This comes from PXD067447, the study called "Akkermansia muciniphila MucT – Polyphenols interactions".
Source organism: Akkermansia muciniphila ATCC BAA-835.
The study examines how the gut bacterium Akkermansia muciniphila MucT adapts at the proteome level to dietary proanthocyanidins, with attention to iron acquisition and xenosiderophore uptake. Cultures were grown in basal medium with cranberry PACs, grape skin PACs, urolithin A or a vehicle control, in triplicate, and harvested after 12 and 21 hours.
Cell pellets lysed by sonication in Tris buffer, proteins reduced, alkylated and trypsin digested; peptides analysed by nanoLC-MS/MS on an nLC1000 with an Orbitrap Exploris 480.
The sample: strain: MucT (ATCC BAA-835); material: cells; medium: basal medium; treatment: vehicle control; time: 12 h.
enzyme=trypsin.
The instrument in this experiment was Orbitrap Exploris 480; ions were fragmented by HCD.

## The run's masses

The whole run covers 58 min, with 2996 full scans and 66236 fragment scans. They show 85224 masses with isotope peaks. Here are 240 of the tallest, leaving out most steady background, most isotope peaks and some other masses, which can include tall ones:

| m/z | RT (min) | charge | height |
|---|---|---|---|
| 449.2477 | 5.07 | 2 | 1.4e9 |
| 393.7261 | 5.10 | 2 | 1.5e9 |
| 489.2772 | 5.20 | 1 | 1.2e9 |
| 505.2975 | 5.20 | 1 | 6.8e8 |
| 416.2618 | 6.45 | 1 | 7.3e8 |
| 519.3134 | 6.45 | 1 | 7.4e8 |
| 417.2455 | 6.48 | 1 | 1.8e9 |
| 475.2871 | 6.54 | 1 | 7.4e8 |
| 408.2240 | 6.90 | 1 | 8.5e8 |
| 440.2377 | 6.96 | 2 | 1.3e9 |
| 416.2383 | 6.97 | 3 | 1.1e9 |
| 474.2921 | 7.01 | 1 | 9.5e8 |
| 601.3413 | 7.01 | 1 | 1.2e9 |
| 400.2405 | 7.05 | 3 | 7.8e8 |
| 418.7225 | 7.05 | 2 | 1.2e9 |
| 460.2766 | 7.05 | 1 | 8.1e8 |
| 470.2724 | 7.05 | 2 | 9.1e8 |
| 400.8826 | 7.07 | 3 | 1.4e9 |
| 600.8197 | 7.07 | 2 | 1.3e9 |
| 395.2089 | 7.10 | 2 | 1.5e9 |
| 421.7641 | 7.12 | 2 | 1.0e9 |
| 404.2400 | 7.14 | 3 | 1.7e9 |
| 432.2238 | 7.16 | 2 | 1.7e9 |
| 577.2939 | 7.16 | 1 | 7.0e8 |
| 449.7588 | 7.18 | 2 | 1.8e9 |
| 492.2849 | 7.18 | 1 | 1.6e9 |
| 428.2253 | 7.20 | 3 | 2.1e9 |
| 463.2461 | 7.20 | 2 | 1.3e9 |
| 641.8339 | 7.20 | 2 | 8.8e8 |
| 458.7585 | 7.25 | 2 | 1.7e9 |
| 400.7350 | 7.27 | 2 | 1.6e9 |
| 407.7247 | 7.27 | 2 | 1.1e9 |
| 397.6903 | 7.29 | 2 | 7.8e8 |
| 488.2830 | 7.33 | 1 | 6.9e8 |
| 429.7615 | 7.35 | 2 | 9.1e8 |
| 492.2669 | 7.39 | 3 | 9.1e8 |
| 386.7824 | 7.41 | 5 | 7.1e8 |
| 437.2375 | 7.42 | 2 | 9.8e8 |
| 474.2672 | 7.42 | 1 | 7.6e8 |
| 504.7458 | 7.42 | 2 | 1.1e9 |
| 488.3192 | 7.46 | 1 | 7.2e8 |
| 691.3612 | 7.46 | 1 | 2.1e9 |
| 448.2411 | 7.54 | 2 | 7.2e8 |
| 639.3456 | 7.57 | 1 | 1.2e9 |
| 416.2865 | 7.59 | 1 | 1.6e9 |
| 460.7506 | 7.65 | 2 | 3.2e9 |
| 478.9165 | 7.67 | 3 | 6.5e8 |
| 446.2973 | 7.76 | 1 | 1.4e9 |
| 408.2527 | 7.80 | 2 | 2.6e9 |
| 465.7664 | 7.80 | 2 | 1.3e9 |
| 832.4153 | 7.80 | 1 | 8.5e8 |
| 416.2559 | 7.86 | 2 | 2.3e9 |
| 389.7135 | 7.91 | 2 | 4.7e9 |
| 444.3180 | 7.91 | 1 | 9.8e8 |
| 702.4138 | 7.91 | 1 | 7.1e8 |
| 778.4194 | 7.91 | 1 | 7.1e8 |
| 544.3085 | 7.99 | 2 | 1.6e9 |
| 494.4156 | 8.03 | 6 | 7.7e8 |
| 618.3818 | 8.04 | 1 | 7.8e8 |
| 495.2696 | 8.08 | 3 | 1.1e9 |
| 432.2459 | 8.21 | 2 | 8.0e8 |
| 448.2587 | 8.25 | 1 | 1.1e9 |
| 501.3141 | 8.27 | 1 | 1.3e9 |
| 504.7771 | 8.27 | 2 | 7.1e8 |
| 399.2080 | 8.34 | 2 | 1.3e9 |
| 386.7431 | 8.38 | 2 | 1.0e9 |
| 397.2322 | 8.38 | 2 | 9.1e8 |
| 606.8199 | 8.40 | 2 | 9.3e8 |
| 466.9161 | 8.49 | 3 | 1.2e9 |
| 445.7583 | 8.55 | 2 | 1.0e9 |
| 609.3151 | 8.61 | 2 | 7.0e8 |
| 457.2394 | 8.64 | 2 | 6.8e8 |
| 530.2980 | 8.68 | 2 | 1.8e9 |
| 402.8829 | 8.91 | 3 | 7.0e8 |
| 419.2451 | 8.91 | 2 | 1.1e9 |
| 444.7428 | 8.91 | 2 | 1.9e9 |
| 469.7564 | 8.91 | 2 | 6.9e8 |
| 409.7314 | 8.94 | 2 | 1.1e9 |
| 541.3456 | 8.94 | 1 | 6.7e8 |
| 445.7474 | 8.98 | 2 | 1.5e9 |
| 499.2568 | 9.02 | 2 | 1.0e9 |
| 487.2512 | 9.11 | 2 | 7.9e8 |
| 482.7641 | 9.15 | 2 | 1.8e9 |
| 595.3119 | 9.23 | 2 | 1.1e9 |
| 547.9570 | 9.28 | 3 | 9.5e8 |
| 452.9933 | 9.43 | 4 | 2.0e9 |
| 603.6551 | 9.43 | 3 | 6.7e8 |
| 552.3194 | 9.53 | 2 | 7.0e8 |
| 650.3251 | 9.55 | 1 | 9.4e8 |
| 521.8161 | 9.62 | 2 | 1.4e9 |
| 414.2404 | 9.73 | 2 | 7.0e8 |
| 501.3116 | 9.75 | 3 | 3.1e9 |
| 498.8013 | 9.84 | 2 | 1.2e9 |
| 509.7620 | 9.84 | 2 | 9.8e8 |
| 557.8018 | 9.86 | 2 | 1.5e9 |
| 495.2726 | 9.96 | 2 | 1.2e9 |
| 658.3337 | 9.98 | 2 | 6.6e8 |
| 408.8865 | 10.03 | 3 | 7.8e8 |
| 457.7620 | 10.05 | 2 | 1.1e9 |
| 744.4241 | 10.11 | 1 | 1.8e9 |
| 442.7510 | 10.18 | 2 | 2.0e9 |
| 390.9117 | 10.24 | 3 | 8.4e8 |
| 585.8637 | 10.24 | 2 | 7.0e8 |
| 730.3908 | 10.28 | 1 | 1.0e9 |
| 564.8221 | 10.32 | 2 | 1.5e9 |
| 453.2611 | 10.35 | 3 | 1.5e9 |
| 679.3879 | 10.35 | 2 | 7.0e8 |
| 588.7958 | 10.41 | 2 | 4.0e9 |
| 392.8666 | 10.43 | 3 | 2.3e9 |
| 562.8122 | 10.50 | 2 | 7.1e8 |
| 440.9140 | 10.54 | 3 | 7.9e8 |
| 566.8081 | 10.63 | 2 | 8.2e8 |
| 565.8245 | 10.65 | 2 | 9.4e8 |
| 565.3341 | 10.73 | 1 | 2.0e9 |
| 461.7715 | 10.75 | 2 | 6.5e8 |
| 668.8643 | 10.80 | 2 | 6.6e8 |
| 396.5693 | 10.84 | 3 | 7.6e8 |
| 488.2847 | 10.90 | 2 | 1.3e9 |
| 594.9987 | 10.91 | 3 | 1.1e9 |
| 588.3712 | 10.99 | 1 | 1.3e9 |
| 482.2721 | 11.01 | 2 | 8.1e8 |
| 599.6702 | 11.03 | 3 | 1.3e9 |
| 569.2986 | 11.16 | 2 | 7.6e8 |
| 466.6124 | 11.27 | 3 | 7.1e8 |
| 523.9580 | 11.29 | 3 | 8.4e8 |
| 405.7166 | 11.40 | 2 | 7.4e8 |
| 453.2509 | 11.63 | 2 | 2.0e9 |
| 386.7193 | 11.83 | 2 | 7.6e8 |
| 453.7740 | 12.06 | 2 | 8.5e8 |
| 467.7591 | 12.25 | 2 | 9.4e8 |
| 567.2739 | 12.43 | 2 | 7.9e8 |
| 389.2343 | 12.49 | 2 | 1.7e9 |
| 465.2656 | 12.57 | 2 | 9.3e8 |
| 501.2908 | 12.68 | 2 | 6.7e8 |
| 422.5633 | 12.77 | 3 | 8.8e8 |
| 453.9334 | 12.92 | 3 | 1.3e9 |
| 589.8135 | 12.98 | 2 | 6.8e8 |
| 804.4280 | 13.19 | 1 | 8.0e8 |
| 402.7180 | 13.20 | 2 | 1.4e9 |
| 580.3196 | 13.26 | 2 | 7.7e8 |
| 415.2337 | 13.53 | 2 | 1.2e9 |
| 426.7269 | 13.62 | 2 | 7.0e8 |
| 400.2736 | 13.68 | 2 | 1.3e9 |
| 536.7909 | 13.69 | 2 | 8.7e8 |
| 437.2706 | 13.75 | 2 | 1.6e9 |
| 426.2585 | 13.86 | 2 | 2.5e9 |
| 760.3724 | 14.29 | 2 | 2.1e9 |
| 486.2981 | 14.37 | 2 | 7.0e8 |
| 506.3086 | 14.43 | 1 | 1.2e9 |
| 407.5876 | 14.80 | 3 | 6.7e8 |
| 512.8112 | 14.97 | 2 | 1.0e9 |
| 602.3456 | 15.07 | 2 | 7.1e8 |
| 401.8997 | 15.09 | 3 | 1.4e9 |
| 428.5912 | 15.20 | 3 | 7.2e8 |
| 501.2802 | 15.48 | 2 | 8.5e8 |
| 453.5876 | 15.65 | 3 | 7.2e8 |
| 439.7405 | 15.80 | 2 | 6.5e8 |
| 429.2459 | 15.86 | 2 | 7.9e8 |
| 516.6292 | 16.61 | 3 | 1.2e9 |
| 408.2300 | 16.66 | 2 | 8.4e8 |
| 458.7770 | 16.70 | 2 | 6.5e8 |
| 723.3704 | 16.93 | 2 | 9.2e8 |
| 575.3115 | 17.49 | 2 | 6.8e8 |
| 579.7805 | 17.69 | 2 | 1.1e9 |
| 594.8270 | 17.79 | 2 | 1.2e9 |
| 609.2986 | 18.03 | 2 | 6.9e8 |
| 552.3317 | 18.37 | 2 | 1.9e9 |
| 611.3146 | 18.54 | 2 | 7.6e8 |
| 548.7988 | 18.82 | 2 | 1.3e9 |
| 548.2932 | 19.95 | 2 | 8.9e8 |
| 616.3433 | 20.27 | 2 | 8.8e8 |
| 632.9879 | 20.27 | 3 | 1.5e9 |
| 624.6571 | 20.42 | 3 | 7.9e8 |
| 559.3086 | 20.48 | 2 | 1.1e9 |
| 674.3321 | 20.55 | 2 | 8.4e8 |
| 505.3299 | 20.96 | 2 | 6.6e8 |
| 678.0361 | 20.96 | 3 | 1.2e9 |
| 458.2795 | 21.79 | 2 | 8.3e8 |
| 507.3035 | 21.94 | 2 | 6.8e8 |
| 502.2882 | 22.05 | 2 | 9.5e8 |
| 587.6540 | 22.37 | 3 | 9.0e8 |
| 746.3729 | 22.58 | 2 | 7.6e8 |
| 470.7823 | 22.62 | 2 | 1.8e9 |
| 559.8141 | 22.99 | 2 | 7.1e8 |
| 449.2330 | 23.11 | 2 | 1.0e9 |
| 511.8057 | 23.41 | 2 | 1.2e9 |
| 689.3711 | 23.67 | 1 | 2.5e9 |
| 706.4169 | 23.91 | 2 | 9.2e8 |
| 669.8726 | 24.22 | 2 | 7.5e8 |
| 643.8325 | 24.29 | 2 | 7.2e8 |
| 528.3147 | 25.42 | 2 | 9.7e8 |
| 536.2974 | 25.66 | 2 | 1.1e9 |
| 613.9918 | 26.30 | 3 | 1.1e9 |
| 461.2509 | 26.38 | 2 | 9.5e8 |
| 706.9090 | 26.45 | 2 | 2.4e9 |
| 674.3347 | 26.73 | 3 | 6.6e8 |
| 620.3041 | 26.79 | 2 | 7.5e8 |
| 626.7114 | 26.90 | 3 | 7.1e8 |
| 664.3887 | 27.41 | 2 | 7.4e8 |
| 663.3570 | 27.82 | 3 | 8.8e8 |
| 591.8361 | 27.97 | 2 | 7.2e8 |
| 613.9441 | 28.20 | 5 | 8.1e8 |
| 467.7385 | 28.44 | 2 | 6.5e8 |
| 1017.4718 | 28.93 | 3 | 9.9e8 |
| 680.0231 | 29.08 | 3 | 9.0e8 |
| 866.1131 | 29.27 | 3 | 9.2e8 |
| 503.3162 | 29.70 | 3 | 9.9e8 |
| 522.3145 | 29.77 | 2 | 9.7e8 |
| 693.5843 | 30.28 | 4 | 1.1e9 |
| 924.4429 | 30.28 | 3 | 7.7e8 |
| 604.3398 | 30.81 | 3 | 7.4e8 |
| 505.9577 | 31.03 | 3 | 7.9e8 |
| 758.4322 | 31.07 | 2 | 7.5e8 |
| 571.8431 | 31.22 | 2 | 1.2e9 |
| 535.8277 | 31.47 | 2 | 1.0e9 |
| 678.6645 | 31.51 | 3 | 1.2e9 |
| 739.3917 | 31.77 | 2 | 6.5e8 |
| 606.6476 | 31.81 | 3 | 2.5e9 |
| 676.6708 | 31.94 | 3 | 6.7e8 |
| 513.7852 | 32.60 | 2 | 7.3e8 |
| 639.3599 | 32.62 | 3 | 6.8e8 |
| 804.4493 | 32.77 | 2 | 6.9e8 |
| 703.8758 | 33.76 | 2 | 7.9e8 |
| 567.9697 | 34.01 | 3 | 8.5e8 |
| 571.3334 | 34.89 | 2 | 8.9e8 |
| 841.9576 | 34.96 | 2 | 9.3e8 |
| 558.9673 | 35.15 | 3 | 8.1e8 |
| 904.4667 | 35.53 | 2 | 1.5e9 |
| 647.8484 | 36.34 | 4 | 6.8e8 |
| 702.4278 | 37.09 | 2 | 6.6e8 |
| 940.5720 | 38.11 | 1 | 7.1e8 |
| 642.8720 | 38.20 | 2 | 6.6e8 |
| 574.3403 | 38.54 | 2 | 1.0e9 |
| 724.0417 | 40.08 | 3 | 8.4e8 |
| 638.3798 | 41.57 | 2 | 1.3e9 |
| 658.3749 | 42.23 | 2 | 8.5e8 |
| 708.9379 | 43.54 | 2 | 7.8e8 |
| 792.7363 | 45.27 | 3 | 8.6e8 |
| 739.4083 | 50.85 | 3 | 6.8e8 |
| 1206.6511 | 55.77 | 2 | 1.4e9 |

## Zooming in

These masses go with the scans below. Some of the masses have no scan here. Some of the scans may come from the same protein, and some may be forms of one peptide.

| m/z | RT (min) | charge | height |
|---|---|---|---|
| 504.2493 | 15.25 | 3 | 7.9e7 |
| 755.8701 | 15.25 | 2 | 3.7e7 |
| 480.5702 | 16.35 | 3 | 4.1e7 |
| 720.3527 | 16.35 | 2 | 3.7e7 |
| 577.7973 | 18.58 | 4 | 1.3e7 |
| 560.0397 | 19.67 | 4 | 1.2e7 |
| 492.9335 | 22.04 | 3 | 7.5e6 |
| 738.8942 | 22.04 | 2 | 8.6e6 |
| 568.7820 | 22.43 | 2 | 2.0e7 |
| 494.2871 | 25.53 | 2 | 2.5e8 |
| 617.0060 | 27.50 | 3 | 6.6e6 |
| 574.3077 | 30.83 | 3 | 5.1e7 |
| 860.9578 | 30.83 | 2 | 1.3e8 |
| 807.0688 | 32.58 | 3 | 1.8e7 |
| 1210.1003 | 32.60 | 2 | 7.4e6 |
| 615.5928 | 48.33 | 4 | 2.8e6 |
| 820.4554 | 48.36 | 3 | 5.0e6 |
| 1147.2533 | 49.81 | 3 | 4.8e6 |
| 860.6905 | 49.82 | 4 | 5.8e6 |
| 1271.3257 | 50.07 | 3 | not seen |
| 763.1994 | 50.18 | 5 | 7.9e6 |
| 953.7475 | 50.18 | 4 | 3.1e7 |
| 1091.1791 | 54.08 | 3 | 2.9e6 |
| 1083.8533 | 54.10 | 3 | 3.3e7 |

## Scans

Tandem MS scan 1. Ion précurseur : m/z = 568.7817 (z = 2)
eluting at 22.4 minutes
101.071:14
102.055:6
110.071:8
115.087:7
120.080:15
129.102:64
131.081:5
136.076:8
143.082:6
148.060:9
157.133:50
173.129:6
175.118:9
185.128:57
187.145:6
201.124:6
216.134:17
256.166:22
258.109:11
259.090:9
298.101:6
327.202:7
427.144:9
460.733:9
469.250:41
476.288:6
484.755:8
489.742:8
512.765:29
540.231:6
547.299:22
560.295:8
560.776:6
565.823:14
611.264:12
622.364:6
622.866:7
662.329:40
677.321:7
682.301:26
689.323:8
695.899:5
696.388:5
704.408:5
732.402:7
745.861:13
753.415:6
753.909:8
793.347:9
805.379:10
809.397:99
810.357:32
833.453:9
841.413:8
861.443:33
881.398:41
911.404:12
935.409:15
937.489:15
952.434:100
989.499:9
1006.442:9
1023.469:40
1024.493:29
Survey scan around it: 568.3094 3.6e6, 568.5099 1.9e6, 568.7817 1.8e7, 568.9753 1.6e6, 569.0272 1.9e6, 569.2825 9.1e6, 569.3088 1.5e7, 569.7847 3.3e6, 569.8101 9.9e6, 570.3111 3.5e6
Putative peptide: LAAAQAALEQE, carrying a sodium ion in place of a proton (+21.982 Da) at an undetermined site 90%
Peak labels:
- y1, 148.060
- y3, 427.144
- y4, 540.231
- y5, 611.264
- y6, 682.301
- y7, 810.357
- y8, 881.398
- y9, 952.434
- y10, 1023.469
- b2, 185.128
- b3, 256.166
- b4, 327.202
- b9, 861.443
- b10, 989.499
- y2-18, 258.109
- y2-17, 259.090
- y9-17, 935.409
- y10-17, 1006.442
- a2, 157.133
- a9, 833.453
- int(AA-28), 115.087
- int(AA), 143.082
- imm Q, 101.071
- imm E, 102.055

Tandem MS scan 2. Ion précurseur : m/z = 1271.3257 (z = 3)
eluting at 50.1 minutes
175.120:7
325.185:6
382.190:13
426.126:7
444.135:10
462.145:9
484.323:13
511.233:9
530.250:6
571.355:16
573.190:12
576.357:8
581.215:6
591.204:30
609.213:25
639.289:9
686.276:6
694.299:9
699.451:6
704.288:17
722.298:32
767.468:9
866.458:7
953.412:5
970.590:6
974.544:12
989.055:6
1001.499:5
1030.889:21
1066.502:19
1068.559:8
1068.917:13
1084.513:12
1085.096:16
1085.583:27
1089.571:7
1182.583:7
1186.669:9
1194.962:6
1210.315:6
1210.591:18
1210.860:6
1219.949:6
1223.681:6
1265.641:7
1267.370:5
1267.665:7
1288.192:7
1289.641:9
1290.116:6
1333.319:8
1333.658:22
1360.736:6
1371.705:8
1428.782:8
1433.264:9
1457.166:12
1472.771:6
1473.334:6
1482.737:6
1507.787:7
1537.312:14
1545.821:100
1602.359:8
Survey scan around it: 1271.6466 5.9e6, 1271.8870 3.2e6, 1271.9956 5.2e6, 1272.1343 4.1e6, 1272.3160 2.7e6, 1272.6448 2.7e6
Putative peptide: DDSGSFLPQYQELEIIKKNVFASIDQNGVGKLMK 90%
Peak labels:
- y5, 576.357
- y9, 974.544
- y10, 1089.571
- y13, 1360.736
- y14, 1507.787
- y18^2, 989.055
- y25^2, 1433.264
- y27^2, 1545.821
- y28^2, 1602.359
- b5, 462.145
- b6, 609.213
- b7, 722.298
- y27-17^2, 1537.312
- b5-18, 444.135
- b6-18, 591.204
- b7-18, 704.288
- a6, 581.215
- a7, 694.299
- prec-17^3, 1265.641
- int(IKKN), 484.323

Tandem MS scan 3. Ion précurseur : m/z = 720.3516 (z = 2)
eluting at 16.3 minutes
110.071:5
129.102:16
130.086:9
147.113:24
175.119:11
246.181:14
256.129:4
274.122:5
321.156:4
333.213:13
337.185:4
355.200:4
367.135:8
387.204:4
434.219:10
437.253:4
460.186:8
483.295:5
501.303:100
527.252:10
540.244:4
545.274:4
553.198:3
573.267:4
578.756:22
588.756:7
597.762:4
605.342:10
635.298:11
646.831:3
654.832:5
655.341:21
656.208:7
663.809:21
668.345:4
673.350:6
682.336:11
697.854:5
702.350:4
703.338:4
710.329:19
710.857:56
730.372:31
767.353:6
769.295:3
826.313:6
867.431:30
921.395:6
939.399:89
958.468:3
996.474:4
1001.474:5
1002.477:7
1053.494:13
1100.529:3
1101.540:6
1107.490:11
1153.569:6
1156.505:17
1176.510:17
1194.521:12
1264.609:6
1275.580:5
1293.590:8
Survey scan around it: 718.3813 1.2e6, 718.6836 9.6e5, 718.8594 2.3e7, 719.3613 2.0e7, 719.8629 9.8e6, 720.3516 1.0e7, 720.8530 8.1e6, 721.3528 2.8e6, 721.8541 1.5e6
Putative peptide: LGICGEHGGDPASVK 99%
Peak labels:
- y1, 147.113
- y2, 246.181
- y3, 333.213
- y5, 501.303
- y7, 673.350
- y8, 730.372
- y9, 867.431
- y9^2, 434.219
- y10, 996.474
- y11, 1053.494
- y11^2, 527.252
- y12, 1156.505
- y12^2, 578.756
- y13^2, 635.298
- y14^2, 663.809
- b4, 387.204
- b6, 573.267
- b7, 710.329
- b8, 767.353
- b10, 939.399
- b12, 1107.490
- b13, 1194.521
- b13^2, 597.762
- b14, 1293.590
- y1-18, 129.102
- y1-17, 130.086
- y5-18, 483.295
- y7-18, 655.341
- b10-18, 921.395
- b13-18, 1176.510
- b13-18^2, 588.756
- b14-18, 1275.580
- a6, 545.274
- a7, 682.336
- int(PAS), 256.129
- int(GIC), 274.122
- int(PASV), 355.200
- int(HGGD), 367.135
- imm H, 110.071

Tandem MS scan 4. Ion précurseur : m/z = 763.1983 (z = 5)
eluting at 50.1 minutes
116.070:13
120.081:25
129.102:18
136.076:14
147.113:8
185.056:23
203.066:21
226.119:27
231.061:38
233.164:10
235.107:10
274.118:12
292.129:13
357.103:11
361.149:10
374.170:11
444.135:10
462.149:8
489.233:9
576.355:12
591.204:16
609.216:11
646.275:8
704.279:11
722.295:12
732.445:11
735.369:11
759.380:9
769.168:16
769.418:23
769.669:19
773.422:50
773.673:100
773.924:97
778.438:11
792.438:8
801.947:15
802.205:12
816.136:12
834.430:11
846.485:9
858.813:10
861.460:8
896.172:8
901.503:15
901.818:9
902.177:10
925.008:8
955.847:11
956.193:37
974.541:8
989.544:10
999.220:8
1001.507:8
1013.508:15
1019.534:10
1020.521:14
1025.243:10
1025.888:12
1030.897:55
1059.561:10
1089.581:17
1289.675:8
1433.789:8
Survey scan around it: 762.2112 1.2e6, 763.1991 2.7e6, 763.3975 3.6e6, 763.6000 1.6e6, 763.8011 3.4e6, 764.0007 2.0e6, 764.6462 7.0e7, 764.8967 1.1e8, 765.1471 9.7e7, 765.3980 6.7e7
The same neutral mass as scan 2, in a different charge state and at about the same time. Recurring here: that scan's b5, b6, b7, y5, y9 and y10.
Putative peptide: DDSGSFLPQYQELEIIKKNVFASIDQNGVGKLMK 90%
Peak labels:
- y1, 147.113
- y5, 576.355
- y7, 732.445
- y8, 846.485
- y9, 974.541
- y10, 1089.581
- y12, 1289.675
- y17^2, 925.008
- y23^3, 858.813
- y24^3, 901.503
- y25^3, 955.847
- y27^3, 1030.897
- b2, 231.061
- b5, 462.149
- b6, 609.216
- b7, 722.295
- y1-18, 129.102
- b4-18, 357.103
- b5-18, 444.135
- b6-18, 591.204
- b7-18, 704.279
- a2, 203.066
- int(GSF-18), 274.118
- int(GSF), 292.129
- imm F, 120.081
- imm Y, 136.076

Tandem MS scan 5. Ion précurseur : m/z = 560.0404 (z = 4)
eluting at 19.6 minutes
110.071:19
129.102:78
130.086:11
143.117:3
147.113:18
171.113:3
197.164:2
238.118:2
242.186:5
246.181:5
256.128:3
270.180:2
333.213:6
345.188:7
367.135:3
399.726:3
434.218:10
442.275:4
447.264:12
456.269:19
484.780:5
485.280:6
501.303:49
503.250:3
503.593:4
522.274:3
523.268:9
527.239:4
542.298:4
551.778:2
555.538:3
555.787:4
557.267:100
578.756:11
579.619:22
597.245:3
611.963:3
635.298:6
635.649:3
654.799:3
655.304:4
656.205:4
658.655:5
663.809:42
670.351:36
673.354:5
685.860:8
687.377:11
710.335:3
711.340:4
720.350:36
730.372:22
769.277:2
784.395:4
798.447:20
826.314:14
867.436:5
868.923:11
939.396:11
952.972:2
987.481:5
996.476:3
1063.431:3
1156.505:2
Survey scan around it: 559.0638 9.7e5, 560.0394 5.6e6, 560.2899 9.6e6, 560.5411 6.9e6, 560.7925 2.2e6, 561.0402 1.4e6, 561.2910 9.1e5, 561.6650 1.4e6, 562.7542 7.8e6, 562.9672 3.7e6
Compared with scan 3, this peptide measures about 797.44 Da heavier. The peaks in common include that scan's y8, y9, y9^2, y10, y12, y12^2, y13^2 and y14^2.
Putative peptide: STRPDIKLGICGEHGGDPASVK 99%
Peak labels:
- y1, 147.113
- y2, 246.181
- y3, 333.213
- y5, 501.303
- y7, 673.354
- y8, 730.372
- y9, 867.436
- y9^2, 434.218
- y10, 996.476
- y12, 1156.505
- y12^2, 578.756
- y13^2, 635.298
- y14^2, 663.809
- y15^2, 720.350
- y16^2, 784.395
- y16^3, 523.268
- b3, 345.188
- b5, 557.267
- b6, 670.351
- b7, 798.447
- b7^2, 399.726
- b8^2, 456.269
- b9^2, 484.780
- b13^2, 685.860
- b17^2, 868.923
- b17^3, 579.619
- b18^3, 611.963
- b19^2, 952.972
- b19^3, 635.649
- y1-18, 129.102
- y1-17, 130.086
- y14-18^2, 654.799
- y15-18^2, 711.340
- b8-18^2, 447.264
- b20-18^2, 987.481
- prec-18^4, 555.538
- prec-17^4, 555.787
- int(LG-28), 143.117
- int(LG), 171.113
- int(PAS-18), 238.118
- int(IK), 242.186
- int(PAS), 256.128
- int(HGGD), 367.135
- imm H, 110.071
- b9^2+i, 485.280
- y14-18^2+i, 655.304

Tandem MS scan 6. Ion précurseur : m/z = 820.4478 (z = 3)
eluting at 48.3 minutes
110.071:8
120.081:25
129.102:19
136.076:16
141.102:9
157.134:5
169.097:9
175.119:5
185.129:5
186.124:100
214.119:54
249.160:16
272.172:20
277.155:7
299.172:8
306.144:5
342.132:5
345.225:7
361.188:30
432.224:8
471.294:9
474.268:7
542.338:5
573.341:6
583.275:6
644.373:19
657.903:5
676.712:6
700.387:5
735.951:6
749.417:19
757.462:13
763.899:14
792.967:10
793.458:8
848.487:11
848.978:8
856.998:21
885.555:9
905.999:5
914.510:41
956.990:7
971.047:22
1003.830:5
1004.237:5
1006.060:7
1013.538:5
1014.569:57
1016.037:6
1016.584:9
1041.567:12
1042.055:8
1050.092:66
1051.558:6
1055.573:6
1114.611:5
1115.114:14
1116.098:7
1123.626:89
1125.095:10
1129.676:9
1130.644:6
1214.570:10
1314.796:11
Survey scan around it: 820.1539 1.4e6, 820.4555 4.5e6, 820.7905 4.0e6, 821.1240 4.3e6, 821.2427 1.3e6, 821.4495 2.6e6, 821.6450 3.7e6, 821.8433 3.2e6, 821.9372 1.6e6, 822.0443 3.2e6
Putative peptide: NVFASIDQNGVGKLMKIAVELGR 90%
Peak labels:
- y1, 175.119
- y3, 345.225
- y4, 474.268
- y5, 573.341
- y6, 644.373
- y7, 757.462
- y8, 885.555
- y9, 1016.584
- y10, 1129.676
- y12, 1314.796
- y12^2, 657.903
- y14^2, 735.951
- y15^2, 792.967
- y16^2, 856.998
- y17^2, 914.510
- y18^2, 971.047
- y19^2, 1014.569
- y20^2, 1050.092
- y21^2, 1123.626
- y21^3, 749.417
- b2, 214.119
- b3, 361.188
- b4, 432.224
- b21^2, 1114.611
- y16-17^2, 848.487
- y17-17^2, 905.999
- y19-17^2, 1006.060
- y20-17^2, 1041.567
- y21-17^2, 1115.114
- a2, 186.124
- int(IA-28), 157.134
- int(IA), 185.129
- int(FAS), 306.144
- imm F, 120.081

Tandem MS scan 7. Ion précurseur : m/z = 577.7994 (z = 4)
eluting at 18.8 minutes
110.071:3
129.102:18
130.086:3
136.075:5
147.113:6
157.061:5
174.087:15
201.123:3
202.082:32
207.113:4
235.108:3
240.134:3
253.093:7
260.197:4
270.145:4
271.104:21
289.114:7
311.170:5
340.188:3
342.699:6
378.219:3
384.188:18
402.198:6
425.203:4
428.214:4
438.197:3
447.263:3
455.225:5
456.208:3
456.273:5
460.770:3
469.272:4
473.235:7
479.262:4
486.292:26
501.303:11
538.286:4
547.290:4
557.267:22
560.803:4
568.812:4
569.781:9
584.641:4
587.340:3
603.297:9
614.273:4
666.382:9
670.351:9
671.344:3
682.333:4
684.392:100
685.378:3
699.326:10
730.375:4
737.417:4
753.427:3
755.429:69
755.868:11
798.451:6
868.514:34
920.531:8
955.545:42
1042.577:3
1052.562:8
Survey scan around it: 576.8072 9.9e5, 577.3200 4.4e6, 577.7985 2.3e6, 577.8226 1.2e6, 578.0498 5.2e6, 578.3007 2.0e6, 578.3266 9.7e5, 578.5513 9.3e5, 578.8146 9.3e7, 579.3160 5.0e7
Putative peptide: STRPDIKLGIC(+71.04)GEHGGDPASVK 35%
Peak labels:
- y1, 147.113
- y5, 501.303
- y8, 730.375
- y12^2, 614.273
- y14^2, 699.326
- y15^2, 755.868
- y17^3, 584.641
- b5, 557.267
- b6, 670.351
- b7, 798.451
- b8^2, 456.273
- b17^3, 603.297
- y1-18, 129.102
- y1-17, 130.086
- b8-18^2, 447.263
- imm H, 110.071

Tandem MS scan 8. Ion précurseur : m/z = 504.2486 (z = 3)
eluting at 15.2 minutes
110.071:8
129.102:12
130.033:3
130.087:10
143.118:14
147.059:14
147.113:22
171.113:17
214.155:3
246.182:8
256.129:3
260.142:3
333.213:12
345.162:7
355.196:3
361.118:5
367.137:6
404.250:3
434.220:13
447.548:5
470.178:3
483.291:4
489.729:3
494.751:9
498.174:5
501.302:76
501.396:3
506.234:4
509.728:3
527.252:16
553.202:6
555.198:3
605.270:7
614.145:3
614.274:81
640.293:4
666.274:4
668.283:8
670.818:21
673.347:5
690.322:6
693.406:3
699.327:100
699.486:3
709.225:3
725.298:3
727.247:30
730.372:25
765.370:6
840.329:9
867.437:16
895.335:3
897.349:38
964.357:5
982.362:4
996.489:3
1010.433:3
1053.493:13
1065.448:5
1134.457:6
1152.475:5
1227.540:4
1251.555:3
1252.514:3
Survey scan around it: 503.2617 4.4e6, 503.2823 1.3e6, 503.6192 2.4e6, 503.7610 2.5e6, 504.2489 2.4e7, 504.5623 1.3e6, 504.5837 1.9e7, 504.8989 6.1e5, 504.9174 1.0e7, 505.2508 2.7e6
Against scan 3, the neutral mass is about 71.04 Da heavier. Recurring here: that scan's y3, y5, y7, y8, y9, y9^2, y11 and y11^2. Moved by the same mass, divided by the ion's charge: that scan's b10 to 1010.433, y12 to 1227.540, y12^2 to 614.274, y13^2 to 670.818, y14^2 to 699.327.
Putative peptide: LGIC(+71.04)GEHGGDPASVK 90%
Peak labels:
- y1, 147.113
- y2, 246.182
- y3, 333.213
- y4, 404.250
- y5, 501.302
- y7, 673.347
- y8, 730.372
- y9, 867.437
- y9^2, 434.220
- y11, 1053.493
- y11^2, 527.252
- y12, 1227.540
- y12^2, 614.274
- y13^2, 670.818
- y13^3, 447.548
- y14^2, 699.327
- b2, 171.113
- b10, 1010.433
- y1-18, 129.102
- y1-17, 130.087
- y5-18, 483.291
- y12-18^2, 605.270
- y14-18^2, 690.322
- a2, 143.118
- int(PAS), 256.129
- int(GIC(+71.04)), 345.162
- int(PASV), 355.196
- int(C(+71.04)GE), 361.118
- int(HGGD), 367.137
- int(C(+71.04)GEH), 498.174
- imm H, 110.071

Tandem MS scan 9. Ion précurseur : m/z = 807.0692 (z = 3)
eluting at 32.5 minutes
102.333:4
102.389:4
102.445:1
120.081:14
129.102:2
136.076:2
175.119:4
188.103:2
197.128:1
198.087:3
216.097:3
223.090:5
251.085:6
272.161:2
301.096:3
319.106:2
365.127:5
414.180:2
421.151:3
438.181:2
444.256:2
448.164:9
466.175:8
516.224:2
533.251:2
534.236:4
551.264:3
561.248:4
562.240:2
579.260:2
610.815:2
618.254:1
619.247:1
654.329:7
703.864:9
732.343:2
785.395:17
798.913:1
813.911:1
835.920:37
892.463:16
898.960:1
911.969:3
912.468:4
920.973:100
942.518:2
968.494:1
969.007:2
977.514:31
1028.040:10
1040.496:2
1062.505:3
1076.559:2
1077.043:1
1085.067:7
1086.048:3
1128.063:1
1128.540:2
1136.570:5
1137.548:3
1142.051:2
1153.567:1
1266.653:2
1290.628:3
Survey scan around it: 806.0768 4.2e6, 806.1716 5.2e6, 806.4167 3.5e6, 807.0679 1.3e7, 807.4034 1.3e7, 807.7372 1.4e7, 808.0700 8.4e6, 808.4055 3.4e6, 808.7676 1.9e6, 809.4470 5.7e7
Putative peptide: FCNTLGLTYVSC(+71.04)SPYRVPTAR 70%
Peak labels:
- y1, 175.119
- y4, 444.256
- y10^2, 610.815
- y11^2, 654.329
- y12^2, 703.864
- y13^2, 785.395
- y14^2, 835.920
- y15^2, 892.463
- y16^2, 920.973
- y17^2, 977.514
- y18^2, 1028.040
- y19^2, 1085.067
- y20^2, 1136.570
- b2, 251.085
- b3, 365.127
- b4, 466.175
- b5, 579.260
- y8-17, 942.518
- y11-17, 1290.628
- y16-18^2, 911.969
- y17-17^2, 969.007
- b4-18, 448.164
- b5-18, 561.248
- b7-17, 732.343
- a2, 223.090
- a4, 438.181
- a5, 551.264
- int(NT-28), 188.103
- int(VP), 197.128
- int(NT-18), 198.087
- int(NT), 216.097
- int(TLG), 272.161
- int(CNT-18), 301.096
- int(CNT), 319.106
- imm F, 120.081
- imm Y, 136.076
- y16-18^2+i, 912.468

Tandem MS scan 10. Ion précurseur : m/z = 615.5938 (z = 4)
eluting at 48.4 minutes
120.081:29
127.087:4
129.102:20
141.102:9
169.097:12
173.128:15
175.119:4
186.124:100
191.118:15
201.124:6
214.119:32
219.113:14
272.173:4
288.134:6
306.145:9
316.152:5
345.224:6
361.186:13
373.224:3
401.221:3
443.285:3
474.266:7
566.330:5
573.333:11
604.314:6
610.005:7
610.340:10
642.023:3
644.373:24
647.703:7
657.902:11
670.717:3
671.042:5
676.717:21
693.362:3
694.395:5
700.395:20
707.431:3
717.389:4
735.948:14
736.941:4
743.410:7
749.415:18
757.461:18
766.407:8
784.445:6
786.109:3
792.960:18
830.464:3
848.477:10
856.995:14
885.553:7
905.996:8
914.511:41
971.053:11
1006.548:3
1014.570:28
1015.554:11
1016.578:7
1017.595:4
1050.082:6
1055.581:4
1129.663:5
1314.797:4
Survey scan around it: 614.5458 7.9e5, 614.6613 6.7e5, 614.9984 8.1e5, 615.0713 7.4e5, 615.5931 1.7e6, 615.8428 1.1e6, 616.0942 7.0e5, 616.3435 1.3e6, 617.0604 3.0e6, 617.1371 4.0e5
Same neutral mass as scan 6, at another charge and at about the same time. Recurring here: that scan's y14^2, y15^2, y16^2, y17^2, y18^2, y19^2, y20^2 and y21^3.
Putative peptide: NVFASIDQNGVGKLMKIAVELGR 99%
Peak labels:
- y1, 175.119
- y3, 345.224
- y4, 474.266
- y5, 573.333
- y6, 644.373
- y7, 757.461
- y8, 885.553
- y8^2, 443.285
- y9, 1016.578
- y10, 1129.663
- y12, 1314.797
- y12^2, 657.902
- y13^2, 707.431
- y14^2, 735.948
- y15^2, 792.960
- y16^2, 856.995
- y17^2, 914.511
- y17^3, 610.005
- y18^2, 971.053
- y18^3, 647.703
- y19^2, 1014.570
- y19^3, 676.717
- y20^2, 1050.082
- y20^3, 700.395
- y21^3, 749.415
- b2, 214.119
- b3, 361.186
- b21^3, 743.410
- y15-17^2, 784.445
- y16-17^2, 848.477
- y17-17^2, 905.996
- a2, 186.124
- int(SI-28), 173.128
- int(FA-28), 191.118
- int(SI), 201.124
- int(FA), 219.113
- int(FAS-18), 288.134
- int(FAS), 306.145
- int(SID), 316.152
- int(KLM), 373.224
- imm F, 120.081
- y17^3+i, 610.340

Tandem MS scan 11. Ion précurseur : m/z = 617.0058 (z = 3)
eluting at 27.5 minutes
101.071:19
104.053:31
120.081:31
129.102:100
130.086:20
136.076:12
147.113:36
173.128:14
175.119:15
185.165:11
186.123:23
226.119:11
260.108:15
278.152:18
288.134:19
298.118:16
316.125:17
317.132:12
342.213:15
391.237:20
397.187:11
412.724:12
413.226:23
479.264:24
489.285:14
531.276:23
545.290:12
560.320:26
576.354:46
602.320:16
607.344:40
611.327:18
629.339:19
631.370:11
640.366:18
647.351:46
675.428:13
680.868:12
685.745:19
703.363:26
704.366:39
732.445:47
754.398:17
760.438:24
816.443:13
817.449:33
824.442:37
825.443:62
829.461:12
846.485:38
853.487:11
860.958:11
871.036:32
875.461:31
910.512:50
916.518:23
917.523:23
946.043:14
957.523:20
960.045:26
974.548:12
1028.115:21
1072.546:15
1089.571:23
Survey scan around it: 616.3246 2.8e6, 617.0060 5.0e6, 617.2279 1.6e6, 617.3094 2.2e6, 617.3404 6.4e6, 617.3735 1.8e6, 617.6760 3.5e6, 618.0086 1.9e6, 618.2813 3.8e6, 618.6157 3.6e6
Compared with scan 4, the neutral mass is about 1962.96 Da lighter. The peaks in common include that scan's y1, y5, y7, y8, y9 and y10.
Putative peptide: KNVFASIDQNGVGKLMK 99%
Peak labels:
- y1, 147.113
- y2, 278.152
- y3, 391.237
- y5, 576.354
- y6, 675.428
- y7, 732.445
- y8, 846.485
- y9, 974.548
- y10, 1089.571
- y10^2, 545.290
- y13^2, 680.868
- y14^2, 754.398
- y16^2, 860.958
- b3, 342.213
- b4, 489.285
- b5, 560.320
- b6, 647.351
- b7, 760.438
- b8, 875.461
- y1-18, 129.102
- y1-17, 130.086
- y8-17, 829.461
- y9-17, 957.523
- y9-17^2, 479.264
- y10-17, 1072.546
- b2-17, 226.119
- b6-18, 629.339
- prec-17^3, 611.327
- int(GK), 186.123
- imm Q, 101.071
- imm M, 104.053
- imm F, 120.081

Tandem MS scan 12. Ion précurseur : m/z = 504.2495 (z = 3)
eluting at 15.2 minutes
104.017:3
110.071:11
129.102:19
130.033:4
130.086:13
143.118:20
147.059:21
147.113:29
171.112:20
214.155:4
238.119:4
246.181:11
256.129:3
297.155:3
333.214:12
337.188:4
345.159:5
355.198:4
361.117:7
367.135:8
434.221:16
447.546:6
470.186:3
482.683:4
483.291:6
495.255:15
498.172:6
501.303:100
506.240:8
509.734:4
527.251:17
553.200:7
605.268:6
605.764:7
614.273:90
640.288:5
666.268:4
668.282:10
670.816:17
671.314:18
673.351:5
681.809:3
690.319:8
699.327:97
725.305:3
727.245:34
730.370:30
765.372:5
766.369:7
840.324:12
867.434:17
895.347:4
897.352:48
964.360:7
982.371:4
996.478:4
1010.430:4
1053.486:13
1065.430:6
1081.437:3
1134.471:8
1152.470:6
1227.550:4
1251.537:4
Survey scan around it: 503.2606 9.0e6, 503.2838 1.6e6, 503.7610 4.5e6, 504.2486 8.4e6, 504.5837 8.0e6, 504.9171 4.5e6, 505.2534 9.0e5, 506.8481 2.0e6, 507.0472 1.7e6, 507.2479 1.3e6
The same precursor as scan 8 and at about the same time. The peaks in common include that scan's y9^2, y11, y11^2, y12, y12^2, y13^2, y13^3 and y14^2.
Putative peptide: LGIC(+71.04)GEHGGDPASVK 90%
Peak labels:
- y1, 147.113
- y2, 246.181
- y3, 333.214
- y5, 501.303
- y7, 673.351
- y8, 730.370
- y9, 867.434
- y9^2, 434.221
- y10, 996.478
- y11, 1053.486
- y11^2, 527.251
- y12, 1227.550
- y12^2, 614.273
- y13^2, 670.816
- y13^3, 447.546
- y14^2, 699.327
- b2, 171.112
- b10, 1010.430
- y1-18, 129.102
- y1-17, 130.086
- y5-18, 483.291
- y12-18^2, 605.268
- y12-17^2, 605.764
- y14-18^2, 690.319
- a2, 143.118
- int(PAS-18), 238.119
- int(PAS), 256.129
- int(GIC(+71.04)), 345.159
- int(PASV), 355.198
- int(C(+71.04)GE), 361.117
- int(HGGD), 367.135
- int(C(+71.04)GEH), 498.172
- imm H, 110.071
- y13^2+i, 671.314

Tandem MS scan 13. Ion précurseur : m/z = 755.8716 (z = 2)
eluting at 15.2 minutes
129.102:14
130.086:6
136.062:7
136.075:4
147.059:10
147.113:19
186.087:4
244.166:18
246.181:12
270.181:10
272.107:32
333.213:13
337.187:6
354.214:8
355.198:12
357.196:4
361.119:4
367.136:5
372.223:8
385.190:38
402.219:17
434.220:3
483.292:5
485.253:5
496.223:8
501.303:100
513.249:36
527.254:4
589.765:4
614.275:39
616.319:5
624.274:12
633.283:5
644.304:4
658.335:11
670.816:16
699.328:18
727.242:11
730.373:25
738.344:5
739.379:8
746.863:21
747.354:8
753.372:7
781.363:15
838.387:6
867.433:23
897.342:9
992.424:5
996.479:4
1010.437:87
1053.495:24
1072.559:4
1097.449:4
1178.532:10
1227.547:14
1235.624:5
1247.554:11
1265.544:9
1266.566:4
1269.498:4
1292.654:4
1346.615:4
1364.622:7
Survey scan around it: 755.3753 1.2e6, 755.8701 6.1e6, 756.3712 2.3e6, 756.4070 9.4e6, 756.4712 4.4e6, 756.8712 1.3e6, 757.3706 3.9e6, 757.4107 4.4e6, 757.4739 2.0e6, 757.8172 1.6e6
The same neutral mass as scan 12, at another charge and at about the same time. Shared peaks include scan 12's y9^2, y10, y11, y11^2, y12, y12^2, y13^2 and y14^2.
Putative peptide: LGIC(+71.04)GEHGGDPASVK 90%
Peak labels:
- y1, 147.113
- y2, 246.181
- y3, 333.213
- y5, 501.303
- y8, 730.373
- y9, 867.433
- y9^2, 434.220
- y10, 996.479
- y11, 1053.495
- y11^2, 527.254
- y12, 1227.547
- y12^2, 614.275
- y13^2, 670.816
- y14^2, 699.328
- b6, 644.304
- b7, 781.363
- b8, 838.387
- b10, 1010.437
- b12, 1178.532
- b12^2, 589.765
- b13^2, 633.283
- b14, 1364.622
- y1-18, 129.102
- y1-17, 130.086
- y5-18, 483.292
- b10-18, 992.424
- b13-18, 1247.554
- b13-18^2, 624.274
- b14-18, 1346.615
- a7, 753.372
- prec-18^2, 746.863
- prec-17^2, 747.354
- int(PASV), 355.198
- int(C(+71.04)GE), 361.119
- int(HGGD), 367.136

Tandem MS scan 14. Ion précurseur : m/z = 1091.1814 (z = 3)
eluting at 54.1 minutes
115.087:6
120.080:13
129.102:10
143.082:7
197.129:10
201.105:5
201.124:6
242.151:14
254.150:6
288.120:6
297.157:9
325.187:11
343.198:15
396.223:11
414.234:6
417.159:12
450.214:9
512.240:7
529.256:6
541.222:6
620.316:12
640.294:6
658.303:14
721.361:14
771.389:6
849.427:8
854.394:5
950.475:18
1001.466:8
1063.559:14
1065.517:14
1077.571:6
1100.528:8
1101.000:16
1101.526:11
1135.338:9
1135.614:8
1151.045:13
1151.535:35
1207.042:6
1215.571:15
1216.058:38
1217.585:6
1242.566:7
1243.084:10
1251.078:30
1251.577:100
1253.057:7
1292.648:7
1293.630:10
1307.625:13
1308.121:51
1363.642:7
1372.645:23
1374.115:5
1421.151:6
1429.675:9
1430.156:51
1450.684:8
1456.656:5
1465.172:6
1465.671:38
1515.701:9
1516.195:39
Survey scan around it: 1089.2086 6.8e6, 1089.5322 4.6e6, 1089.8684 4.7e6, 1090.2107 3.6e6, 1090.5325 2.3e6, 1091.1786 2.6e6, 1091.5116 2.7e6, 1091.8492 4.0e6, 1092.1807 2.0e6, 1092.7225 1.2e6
Putative peptide: unknown

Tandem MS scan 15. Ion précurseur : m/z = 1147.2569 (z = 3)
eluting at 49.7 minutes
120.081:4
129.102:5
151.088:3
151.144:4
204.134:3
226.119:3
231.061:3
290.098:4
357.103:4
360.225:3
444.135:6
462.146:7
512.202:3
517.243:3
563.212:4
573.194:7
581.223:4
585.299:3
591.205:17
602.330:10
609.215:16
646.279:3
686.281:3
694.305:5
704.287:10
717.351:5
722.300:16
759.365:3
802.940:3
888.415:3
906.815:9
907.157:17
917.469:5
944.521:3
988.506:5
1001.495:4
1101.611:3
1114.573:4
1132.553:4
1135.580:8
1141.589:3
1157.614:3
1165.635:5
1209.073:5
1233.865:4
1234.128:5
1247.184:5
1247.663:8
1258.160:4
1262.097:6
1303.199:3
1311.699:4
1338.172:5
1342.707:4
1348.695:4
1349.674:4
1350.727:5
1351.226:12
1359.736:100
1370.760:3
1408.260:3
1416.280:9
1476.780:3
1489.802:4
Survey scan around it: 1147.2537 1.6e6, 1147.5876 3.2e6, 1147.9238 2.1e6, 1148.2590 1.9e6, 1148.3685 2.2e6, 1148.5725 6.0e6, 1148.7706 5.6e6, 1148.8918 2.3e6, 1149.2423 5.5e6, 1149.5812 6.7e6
Compared with scan 4, the neutral mass is about 372.21 Da lighter. Shared peaks include that scan's b2, b5, b6 and b7. Shifted by that mass: scan 4's y9 to 602.330 (y6 here), y12 to 917.469 (y9 here).
Putative peptide: DDSGSFLPQYQELEIIKKNVFASIDQNGVGK 99%
Peak labels:
- y2, 204.134
- y4, 360.225
- y6, 602.330
- y7, 717.351
- y9, 917.469
- y10, 988.506
- y11, 1135.580
- y13, 1348.695
- y14, 1476.780
- y15^2, 802.940
- y20^2, 1101.611
- y21^2, 1165.635
- y22^2, 1247.184
- y24^2, 1359.736
- y25^2, 1416.280
- y26^2, 1489.802
- b2, 231.061
- b5, 462.146
- b6, 609.215
- b7, 722.300
- y1-18, 129.102
- y6-17, 585.299
- y24-18^2, 1350.727
- y24-17^2, 1351.226
- b4-18, 357.103
- b5-18, 444.135
- b6-18, 591.205
- b7-18, 704.287
- a3, 290.098
- a6, 581.223
- a7, 694.305
- prec-17^3, 1141.589
- int(PQ), 226.119
- int(PQYQ), 517.243
- int(PQYQEL), 759.365
- imm F, 120.081

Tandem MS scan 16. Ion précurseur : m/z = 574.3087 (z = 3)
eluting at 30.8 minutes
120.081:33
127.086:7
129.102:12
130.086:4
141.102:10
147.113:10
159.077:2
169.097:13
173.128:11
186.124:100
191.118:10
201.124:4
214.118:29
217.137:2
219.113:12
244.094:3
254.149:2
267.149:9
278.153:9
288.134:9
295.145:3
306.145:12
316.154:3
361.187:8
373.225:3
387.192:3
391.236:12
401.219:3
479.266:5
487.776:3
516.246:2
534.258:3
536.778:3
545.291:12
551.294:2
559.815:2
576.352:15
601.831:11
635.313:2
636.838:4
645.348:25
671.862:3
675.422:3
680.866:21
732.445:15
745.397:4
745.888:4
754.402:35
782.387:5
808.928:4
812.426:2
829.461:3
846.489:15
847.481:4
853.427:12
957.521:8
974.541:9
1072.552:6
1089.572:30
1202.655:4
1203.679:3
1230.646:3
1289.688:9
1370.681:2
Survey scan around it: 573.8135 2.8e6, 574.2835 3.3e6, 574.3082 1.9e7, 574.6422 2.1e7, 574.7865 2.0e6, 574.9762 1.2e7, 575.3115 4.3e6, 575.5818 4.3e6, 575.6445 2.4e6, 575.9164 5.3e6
Compared with scan 11, this peptide measures about 128.09 Da lighter. Recurring here: scan 11's y6, y7, y8, y9, y10, y10^2, y13^2 and y14^2. Shifted by that mass: scan 11's b3 to 214.118 (b2 here), b4 to 361.187 (b3 here).
Putative peptide: NVFASIDQNGVGKLMK 99%
Peak labels:
- y1, 147.113
- y2, 278.153
- y3, 391.236
- y5, 576.352
- y6, 675.422
- y7, 732.445
- y8, 846.489
- y9, 974.541
- y9^2, 487.776
- y10, 1089.572
- y10^2, 545.291
- y11, 1202.655
- y11^2, 601.831
- y12, 1289.688
- y12^2, 645.348
- y13^2, 680.866
- y14^2, 754.402
- b2, 214.118
- b3, 361.187
- y1-18, 129.102
- y1-17, 130.086
- y3-18, 373.225
- y8-17, 829.461
- y9-17, 957.521
- y9-17^2, 479.266
- y10-17, 1072.552
- y10-17^2, 536.778
- y12-17^2, 636.838
- y13-18^2, 671.862
- y14-18^2, 745.397
- y14-17^2, 745.888
- a2, 186.124
- int(AS), 159.077
- int(SI-28), 173.128
- int(FA-28), 191.118
- int(SI), 201.124
- int(FA), 219.113
- int(DQ), 244.094
- int(FAS-18), 288.134
- int(FAS), 306.145
- imm F, 120.081

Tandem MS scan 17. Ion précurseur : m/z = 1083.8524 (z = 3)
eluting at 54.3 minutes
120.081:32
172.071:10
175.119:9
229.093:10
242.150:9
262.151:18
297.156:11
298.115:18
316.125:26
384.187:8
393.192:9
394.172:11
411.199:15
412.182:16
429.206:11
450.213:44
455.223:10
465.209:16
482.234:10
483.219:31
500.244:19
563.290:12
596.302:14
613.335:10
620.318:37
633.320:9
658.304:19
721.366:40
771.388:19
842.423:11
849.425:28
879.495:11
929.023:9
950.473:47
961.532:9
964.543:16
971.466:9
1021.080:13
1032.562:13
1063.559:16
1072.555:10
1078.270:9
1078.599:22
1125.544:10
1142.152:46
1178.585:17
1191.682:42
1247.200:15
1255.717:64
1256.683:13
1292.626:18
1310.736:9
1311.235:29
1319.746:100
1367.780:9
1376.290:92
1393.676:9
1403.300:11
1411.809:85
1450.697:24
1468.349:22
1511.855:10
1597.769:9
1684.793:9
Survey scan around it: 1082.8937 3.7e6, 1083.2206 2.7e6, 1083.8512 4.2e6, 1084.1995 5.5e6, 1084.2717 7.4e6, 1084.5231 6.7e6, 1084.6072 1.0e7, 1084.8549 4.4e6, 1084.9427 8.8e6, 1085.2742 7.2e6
Putative peptide: AAVTADEIAETAQFFSFGTNDLTQTGLGMSR 99%
Peak labels:
- y1, 175.119
- y2, 262.151
- y3, 393.192
- y4, 450.213
- y6, 620.318
- y7, 721.366
- y8, 849.425
- y9, 950.473
- y10, 1063.559
- y11, 1178.585
- y12, 1292.626
- y13, 1393.676
- y14, 1450.697
- y15, 1597.769
- y16, 1684.793
- b3, 242.150
- b7, 658.304
- b8, 771.388
- b9, 842.423
- b10, 971.466
- b12-18, 1125.544
- imm F, 120.081
Probably co-isolated: NGGSLALQQVLELAVLRDDLIASLKNTEAAK (3+, m/z 1084.27): b2 172.071, b3 229.093, b4 316.125, b6 500.244, b7 613.335, y6 633.320, y9 961.532, y10 1032.562

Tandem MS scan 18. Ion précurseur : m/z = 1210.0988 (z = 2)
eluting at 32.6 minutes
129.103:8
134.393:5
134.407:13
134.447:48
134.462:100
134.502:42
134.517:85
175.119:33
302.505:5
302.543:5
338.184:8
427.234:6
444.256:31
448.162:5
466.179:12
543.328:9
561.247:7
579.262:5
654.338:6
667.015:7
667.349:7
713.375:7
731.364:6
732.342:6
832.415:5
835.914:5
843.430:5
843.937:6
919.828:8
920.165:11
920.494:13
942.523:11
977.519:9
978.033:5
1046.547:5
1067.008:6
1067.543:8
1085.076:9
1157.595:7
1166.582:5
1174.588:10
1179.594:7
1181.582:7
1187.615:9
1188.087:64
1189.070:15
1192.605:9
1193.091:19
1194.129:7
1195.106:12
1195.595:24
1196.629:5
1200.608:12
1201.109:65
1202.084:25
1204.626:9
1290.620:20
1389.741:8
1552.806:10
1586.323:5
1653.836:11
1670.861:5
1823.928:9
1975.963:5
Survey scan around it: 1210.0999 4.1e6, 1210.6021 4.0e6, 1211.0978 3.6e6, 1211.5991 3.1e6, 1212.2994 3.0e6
Putative peptide: FCNTLGLTYVSC(+71.04)SPYRVPTAR 40%
Peak labels:
- y1, 175.119
- y4, 444.256
- y5, 543.328
- y11^2, 654.338
- y14, 1670.861
- y14^2, 835.914
- y17^2, 977.519
- y19^2, 1085.076
- b4, 466.179
- b5, 579.262
- b17, 1975.963
- y4-17, 427.234
- y8-17, 942.523
- y11-17, 1290.620
- y14-17, 1653.836
- y16-17, 1823.928
- b4-18, 448.162
- b5-18, 561.247
- b7-18, 731.364
- b7-17, 732.342
- b8-18, 832.415
- b11-18, 1181.582
- prec-18^2, 1201.109

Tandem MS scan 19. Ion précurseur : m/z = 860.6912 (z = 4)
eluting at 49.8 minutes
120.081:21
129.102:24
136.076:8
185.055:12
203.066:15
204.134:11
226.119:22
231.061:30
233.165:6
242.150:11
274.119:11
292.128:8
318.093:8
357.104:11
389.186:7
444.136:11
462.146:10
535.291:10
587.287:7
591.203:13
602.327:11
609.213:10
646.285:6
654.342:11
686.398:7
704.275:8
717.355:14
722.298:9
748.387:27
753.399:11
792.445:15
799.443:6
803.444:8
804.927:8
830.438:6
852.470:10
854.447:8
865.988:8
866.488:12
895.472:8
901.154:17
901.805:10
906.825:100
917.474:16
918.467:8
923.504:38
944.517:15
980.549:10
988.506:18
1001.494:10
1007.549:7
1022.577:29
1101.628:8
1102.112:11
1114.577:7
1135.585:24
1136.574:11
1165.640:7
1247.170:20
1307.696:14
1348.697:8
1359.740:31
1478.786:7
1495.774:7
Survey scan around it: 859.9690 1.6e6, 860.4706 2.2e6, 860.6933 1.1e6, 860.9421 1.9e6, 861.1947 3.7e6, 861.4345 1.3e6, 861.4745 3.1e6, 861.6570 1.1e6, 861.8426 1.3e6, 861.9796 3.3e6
The same neutral mass as scan 15, in a different charge state and at about the same time. Recurring here: scan 15's y9, y10, y11, y13, y20^2, y21^2, y22^2 and y24^2.
Putative peptide: DDSGSFLPQYQELEIIKKNVFASIDQNGVGK 99%
Peak labels:
- y2, 204.134
- y6, 602.327
- y7, 717.355
- y8, 830.438
- y9, 917.474
- y10, 988.506
- y11, 1135.585
- y13, 1348.697
- y18^2, 980.549
- y20^2, 1101.628
- y21^2, 1165.640
- y22^2, 1247.170
- y24^2, 1359.740
- y24^3, 906.825
- y25^3, 944.517
- b2, 231.061
- b3, 318.093
- b5, 462.146
- b6, 609.213
- b7, 722.298
- y1-18, 129.102
- b4-18, 357.104
- b5-18, 444.136
- b6-18, 591.203
- a2, 203.066
- int(PQ), 226.119
- int(QY), 292.128
- int(PQY), 389.186
- int(PQYQE), 646.285
- imm F, 120.081
- imm Y, 136.076
Probably co-isolated: ILGMGDIVGLVEHAAAR (2+, m/z 861.48): b6 587.287, y7 753.399, b8 799.443, y8 866.488, y9 923.504, y10 1022.577, y15 1495.774

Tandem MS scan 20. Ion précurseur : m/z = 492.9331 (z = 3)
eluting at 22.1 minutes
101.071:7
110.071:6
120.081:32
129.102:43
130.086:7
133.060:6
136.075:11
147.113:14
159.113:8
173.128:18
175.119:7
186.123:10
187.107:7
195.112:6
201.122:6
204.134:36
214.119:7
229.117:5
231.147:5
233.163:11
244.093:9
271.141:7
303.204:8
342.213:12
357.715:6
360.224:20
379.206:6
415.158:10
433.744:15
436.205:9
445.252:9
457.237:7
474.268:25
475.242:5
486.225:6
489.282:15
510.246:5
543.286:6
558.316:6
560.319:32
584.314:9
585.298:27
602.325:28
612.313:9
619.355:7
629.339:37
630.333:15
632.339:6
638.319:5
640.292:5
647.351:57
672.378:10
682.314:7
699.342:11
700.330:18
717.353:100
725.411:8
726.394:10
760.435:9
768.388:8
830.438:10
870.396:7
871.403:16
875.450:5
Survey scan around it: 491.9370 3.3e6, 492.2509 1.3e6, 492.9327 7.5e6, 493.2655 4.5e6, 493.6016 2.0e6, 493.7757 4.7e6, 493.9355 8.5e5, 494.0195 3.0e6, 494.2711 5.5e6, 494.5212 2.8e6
Relative to scan 11, this peptide measures about 372.22 Da lighter. The peaks in common include scan 11's b3, b4, b5, b6, b7 and y1. Moved by the same mass: that scan's y5 to 204.134 (y2 here), y6 to 303.204 (y3 here), y7 to 360.224 (y4 here), y8 to 474.268 (y5 here), y9 to 602.325 (y6 here).
Putative peptide: KNVFASIDQNGVGK 99%
Peak labels:
- y1, 147.113
- y2, 204.134
- y3, 303.204
- y4, 360.224
- y5, 474.268
- y6, 602.325
- y7, 717.353
- y8, 830.438
- b3, 342.213
- b4, 489.282
- b5, 560.319
- b6, 647.351
- b7, 760.435
- y1-18, 129.102
- y1-17, 130.086
- y2-18, 186.123
- y2-17, 187.107
- y5-17, 457.237
- y6-17, 585.298
- y7-18, 699.342
- y7-17, 700.330
- b6-18, 629.339
- a6, 619.355
- int(SI-28), 173.128
- int(SI), 201.122
- int(NV), 214.119
- int(ID), 229.117
- int(DQ), 244.093
- int(NGV), 271.141
- int(DQNG), 415.158
- imm Q, 101.071
- imm F, 120.081

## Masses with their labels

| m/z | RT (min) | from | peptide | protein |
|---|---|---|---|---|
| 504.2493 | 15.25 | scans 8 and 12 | LGIC(+71.04)GEHGGDPASVK | Pyruvate, phosphate dikinase (B2UNS1) |
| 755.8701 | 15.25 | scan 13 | LGIC(+71.04)GEHGGDPASVK | Pyruvate, phosphate dikinase (B2UNS1) |
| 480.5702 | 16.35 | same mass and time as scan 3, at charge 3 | LGICGEHGGDPASVK | Pyruvate, phosphate dikinase (B2UNS1) |
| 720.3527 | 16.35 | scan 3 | LGICGEHGGDPASVK | Pyruvate, phosphate dikinase (B2UNS1) |
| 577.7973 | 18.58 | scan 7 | STRPDIKLGIC(+71.04)GEHGGDPASVK (only a guess) | Pyruvate, phosphate dikinase (B2UNS1), if the peptide is right |
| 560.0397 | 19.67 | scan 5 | STRPDIKLGICGEHGGDPASVK | Pyruvate, phosphate dikinase (B2UNS1) |
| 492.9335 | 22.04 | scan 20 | KNVFASIDQNGVGK | Pyruvate, phosphate dikinase (B2UNS1) |
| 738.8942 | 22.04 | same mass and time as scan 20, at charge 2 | KNVFASIDQNGVGK | Pyruvate, phosphate dikinase (B2UNS1) |
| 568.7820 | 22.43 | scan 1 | LAAAQAALEQE + a sodium ion in place of a proton (+21.982 Da) (site open) | Pyruvate, phosphate dikinase (B2UNS1) |
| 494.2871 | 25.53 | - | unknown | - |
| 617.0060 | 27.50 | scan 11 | KNVFASIDQNGVGKLMK | Pyruvate, phosphate dikinase (B2UNS1) |
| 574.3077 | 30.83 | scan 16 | NVFASIDQNGVGKLMK | Pyruvate, phosphate dikinase (B2UNS1) |
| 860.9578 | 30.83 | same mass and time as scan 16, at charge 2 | NVFASIDQNGVGKLMK | Pyruvate, phosphate dikinase (B2UNS1) |
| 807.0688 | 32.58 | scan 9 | FCNTLGLTYVSC(+71.04)SPYRVPTAR (uncertain) | Pyruvate, phosphate dikinase (B2UNS1), if the peptide is right |
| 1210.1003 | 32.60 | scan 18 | FCNTLGLTYVSC(+71.04)SPYRVPTAR (only a guess) | Pyruvate, phosphate dikinase (B2UNS1), if the peptide is right |
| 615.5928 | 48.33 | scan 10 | NVFASIDQNGVGKLMKIAVELGR | Pyruvate, phosphate dikinase (B2UNS1) |
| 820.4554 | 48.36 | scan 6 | NVFASIDQNGVGKLMKIAVELGR | Pyruvate, phosphate dikinase (B2UNS1) |
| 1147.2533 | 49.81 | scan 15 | DDSGSFLPQYQELEIIKKNVFASIDQNGVGK | Pyruvate, phosphate dikinase (B2UNS1) |
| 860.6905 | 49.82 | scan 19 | DDSGSFLPQYQELEIIKKNVFASIDQNGVGK | Pyruvate, phosphate dikinase (B2UNS1) |
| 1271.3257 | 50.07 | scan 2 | DDSGSFLPQYQELEIIKKNVFASIDQNGVGKLMK | Pyruvate, phosphate dikinase (B2UNS1) |
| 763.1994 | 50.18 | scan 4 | DDSGSFLPQYQELEIIKKNVFASIDQNGVGKLMK | Pyruvate, phosphate dikinase (B2UNS1) |
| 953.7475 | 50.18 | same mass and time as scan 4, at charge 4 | DDSGSFLPQYQELEIIKKNVFASIDQNGVGKLMK | Pyruvate, phosphate dikinase (B2UNS1) |
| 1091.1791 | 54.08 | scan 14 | unknown | - |
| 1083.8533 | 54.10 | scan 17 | AAVTADEIAETAQFFSFGTNDLTQTGLGMSR | Pyruvate, phosphate dikinase (B2UNS1) |

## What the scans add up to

- Scans 1, 2, 3, 4, 5, 6, 8, 10, 11, 12, 13, 15, 16, 17, 19 and 20: 10 peptides of Pyruvate, phosphate dikinase (Amuc_1974, B2UNS1). These scans cover residues 789-882 and 904-914 of its 914 residues. Scans 7, 9 and 18 may belong here too.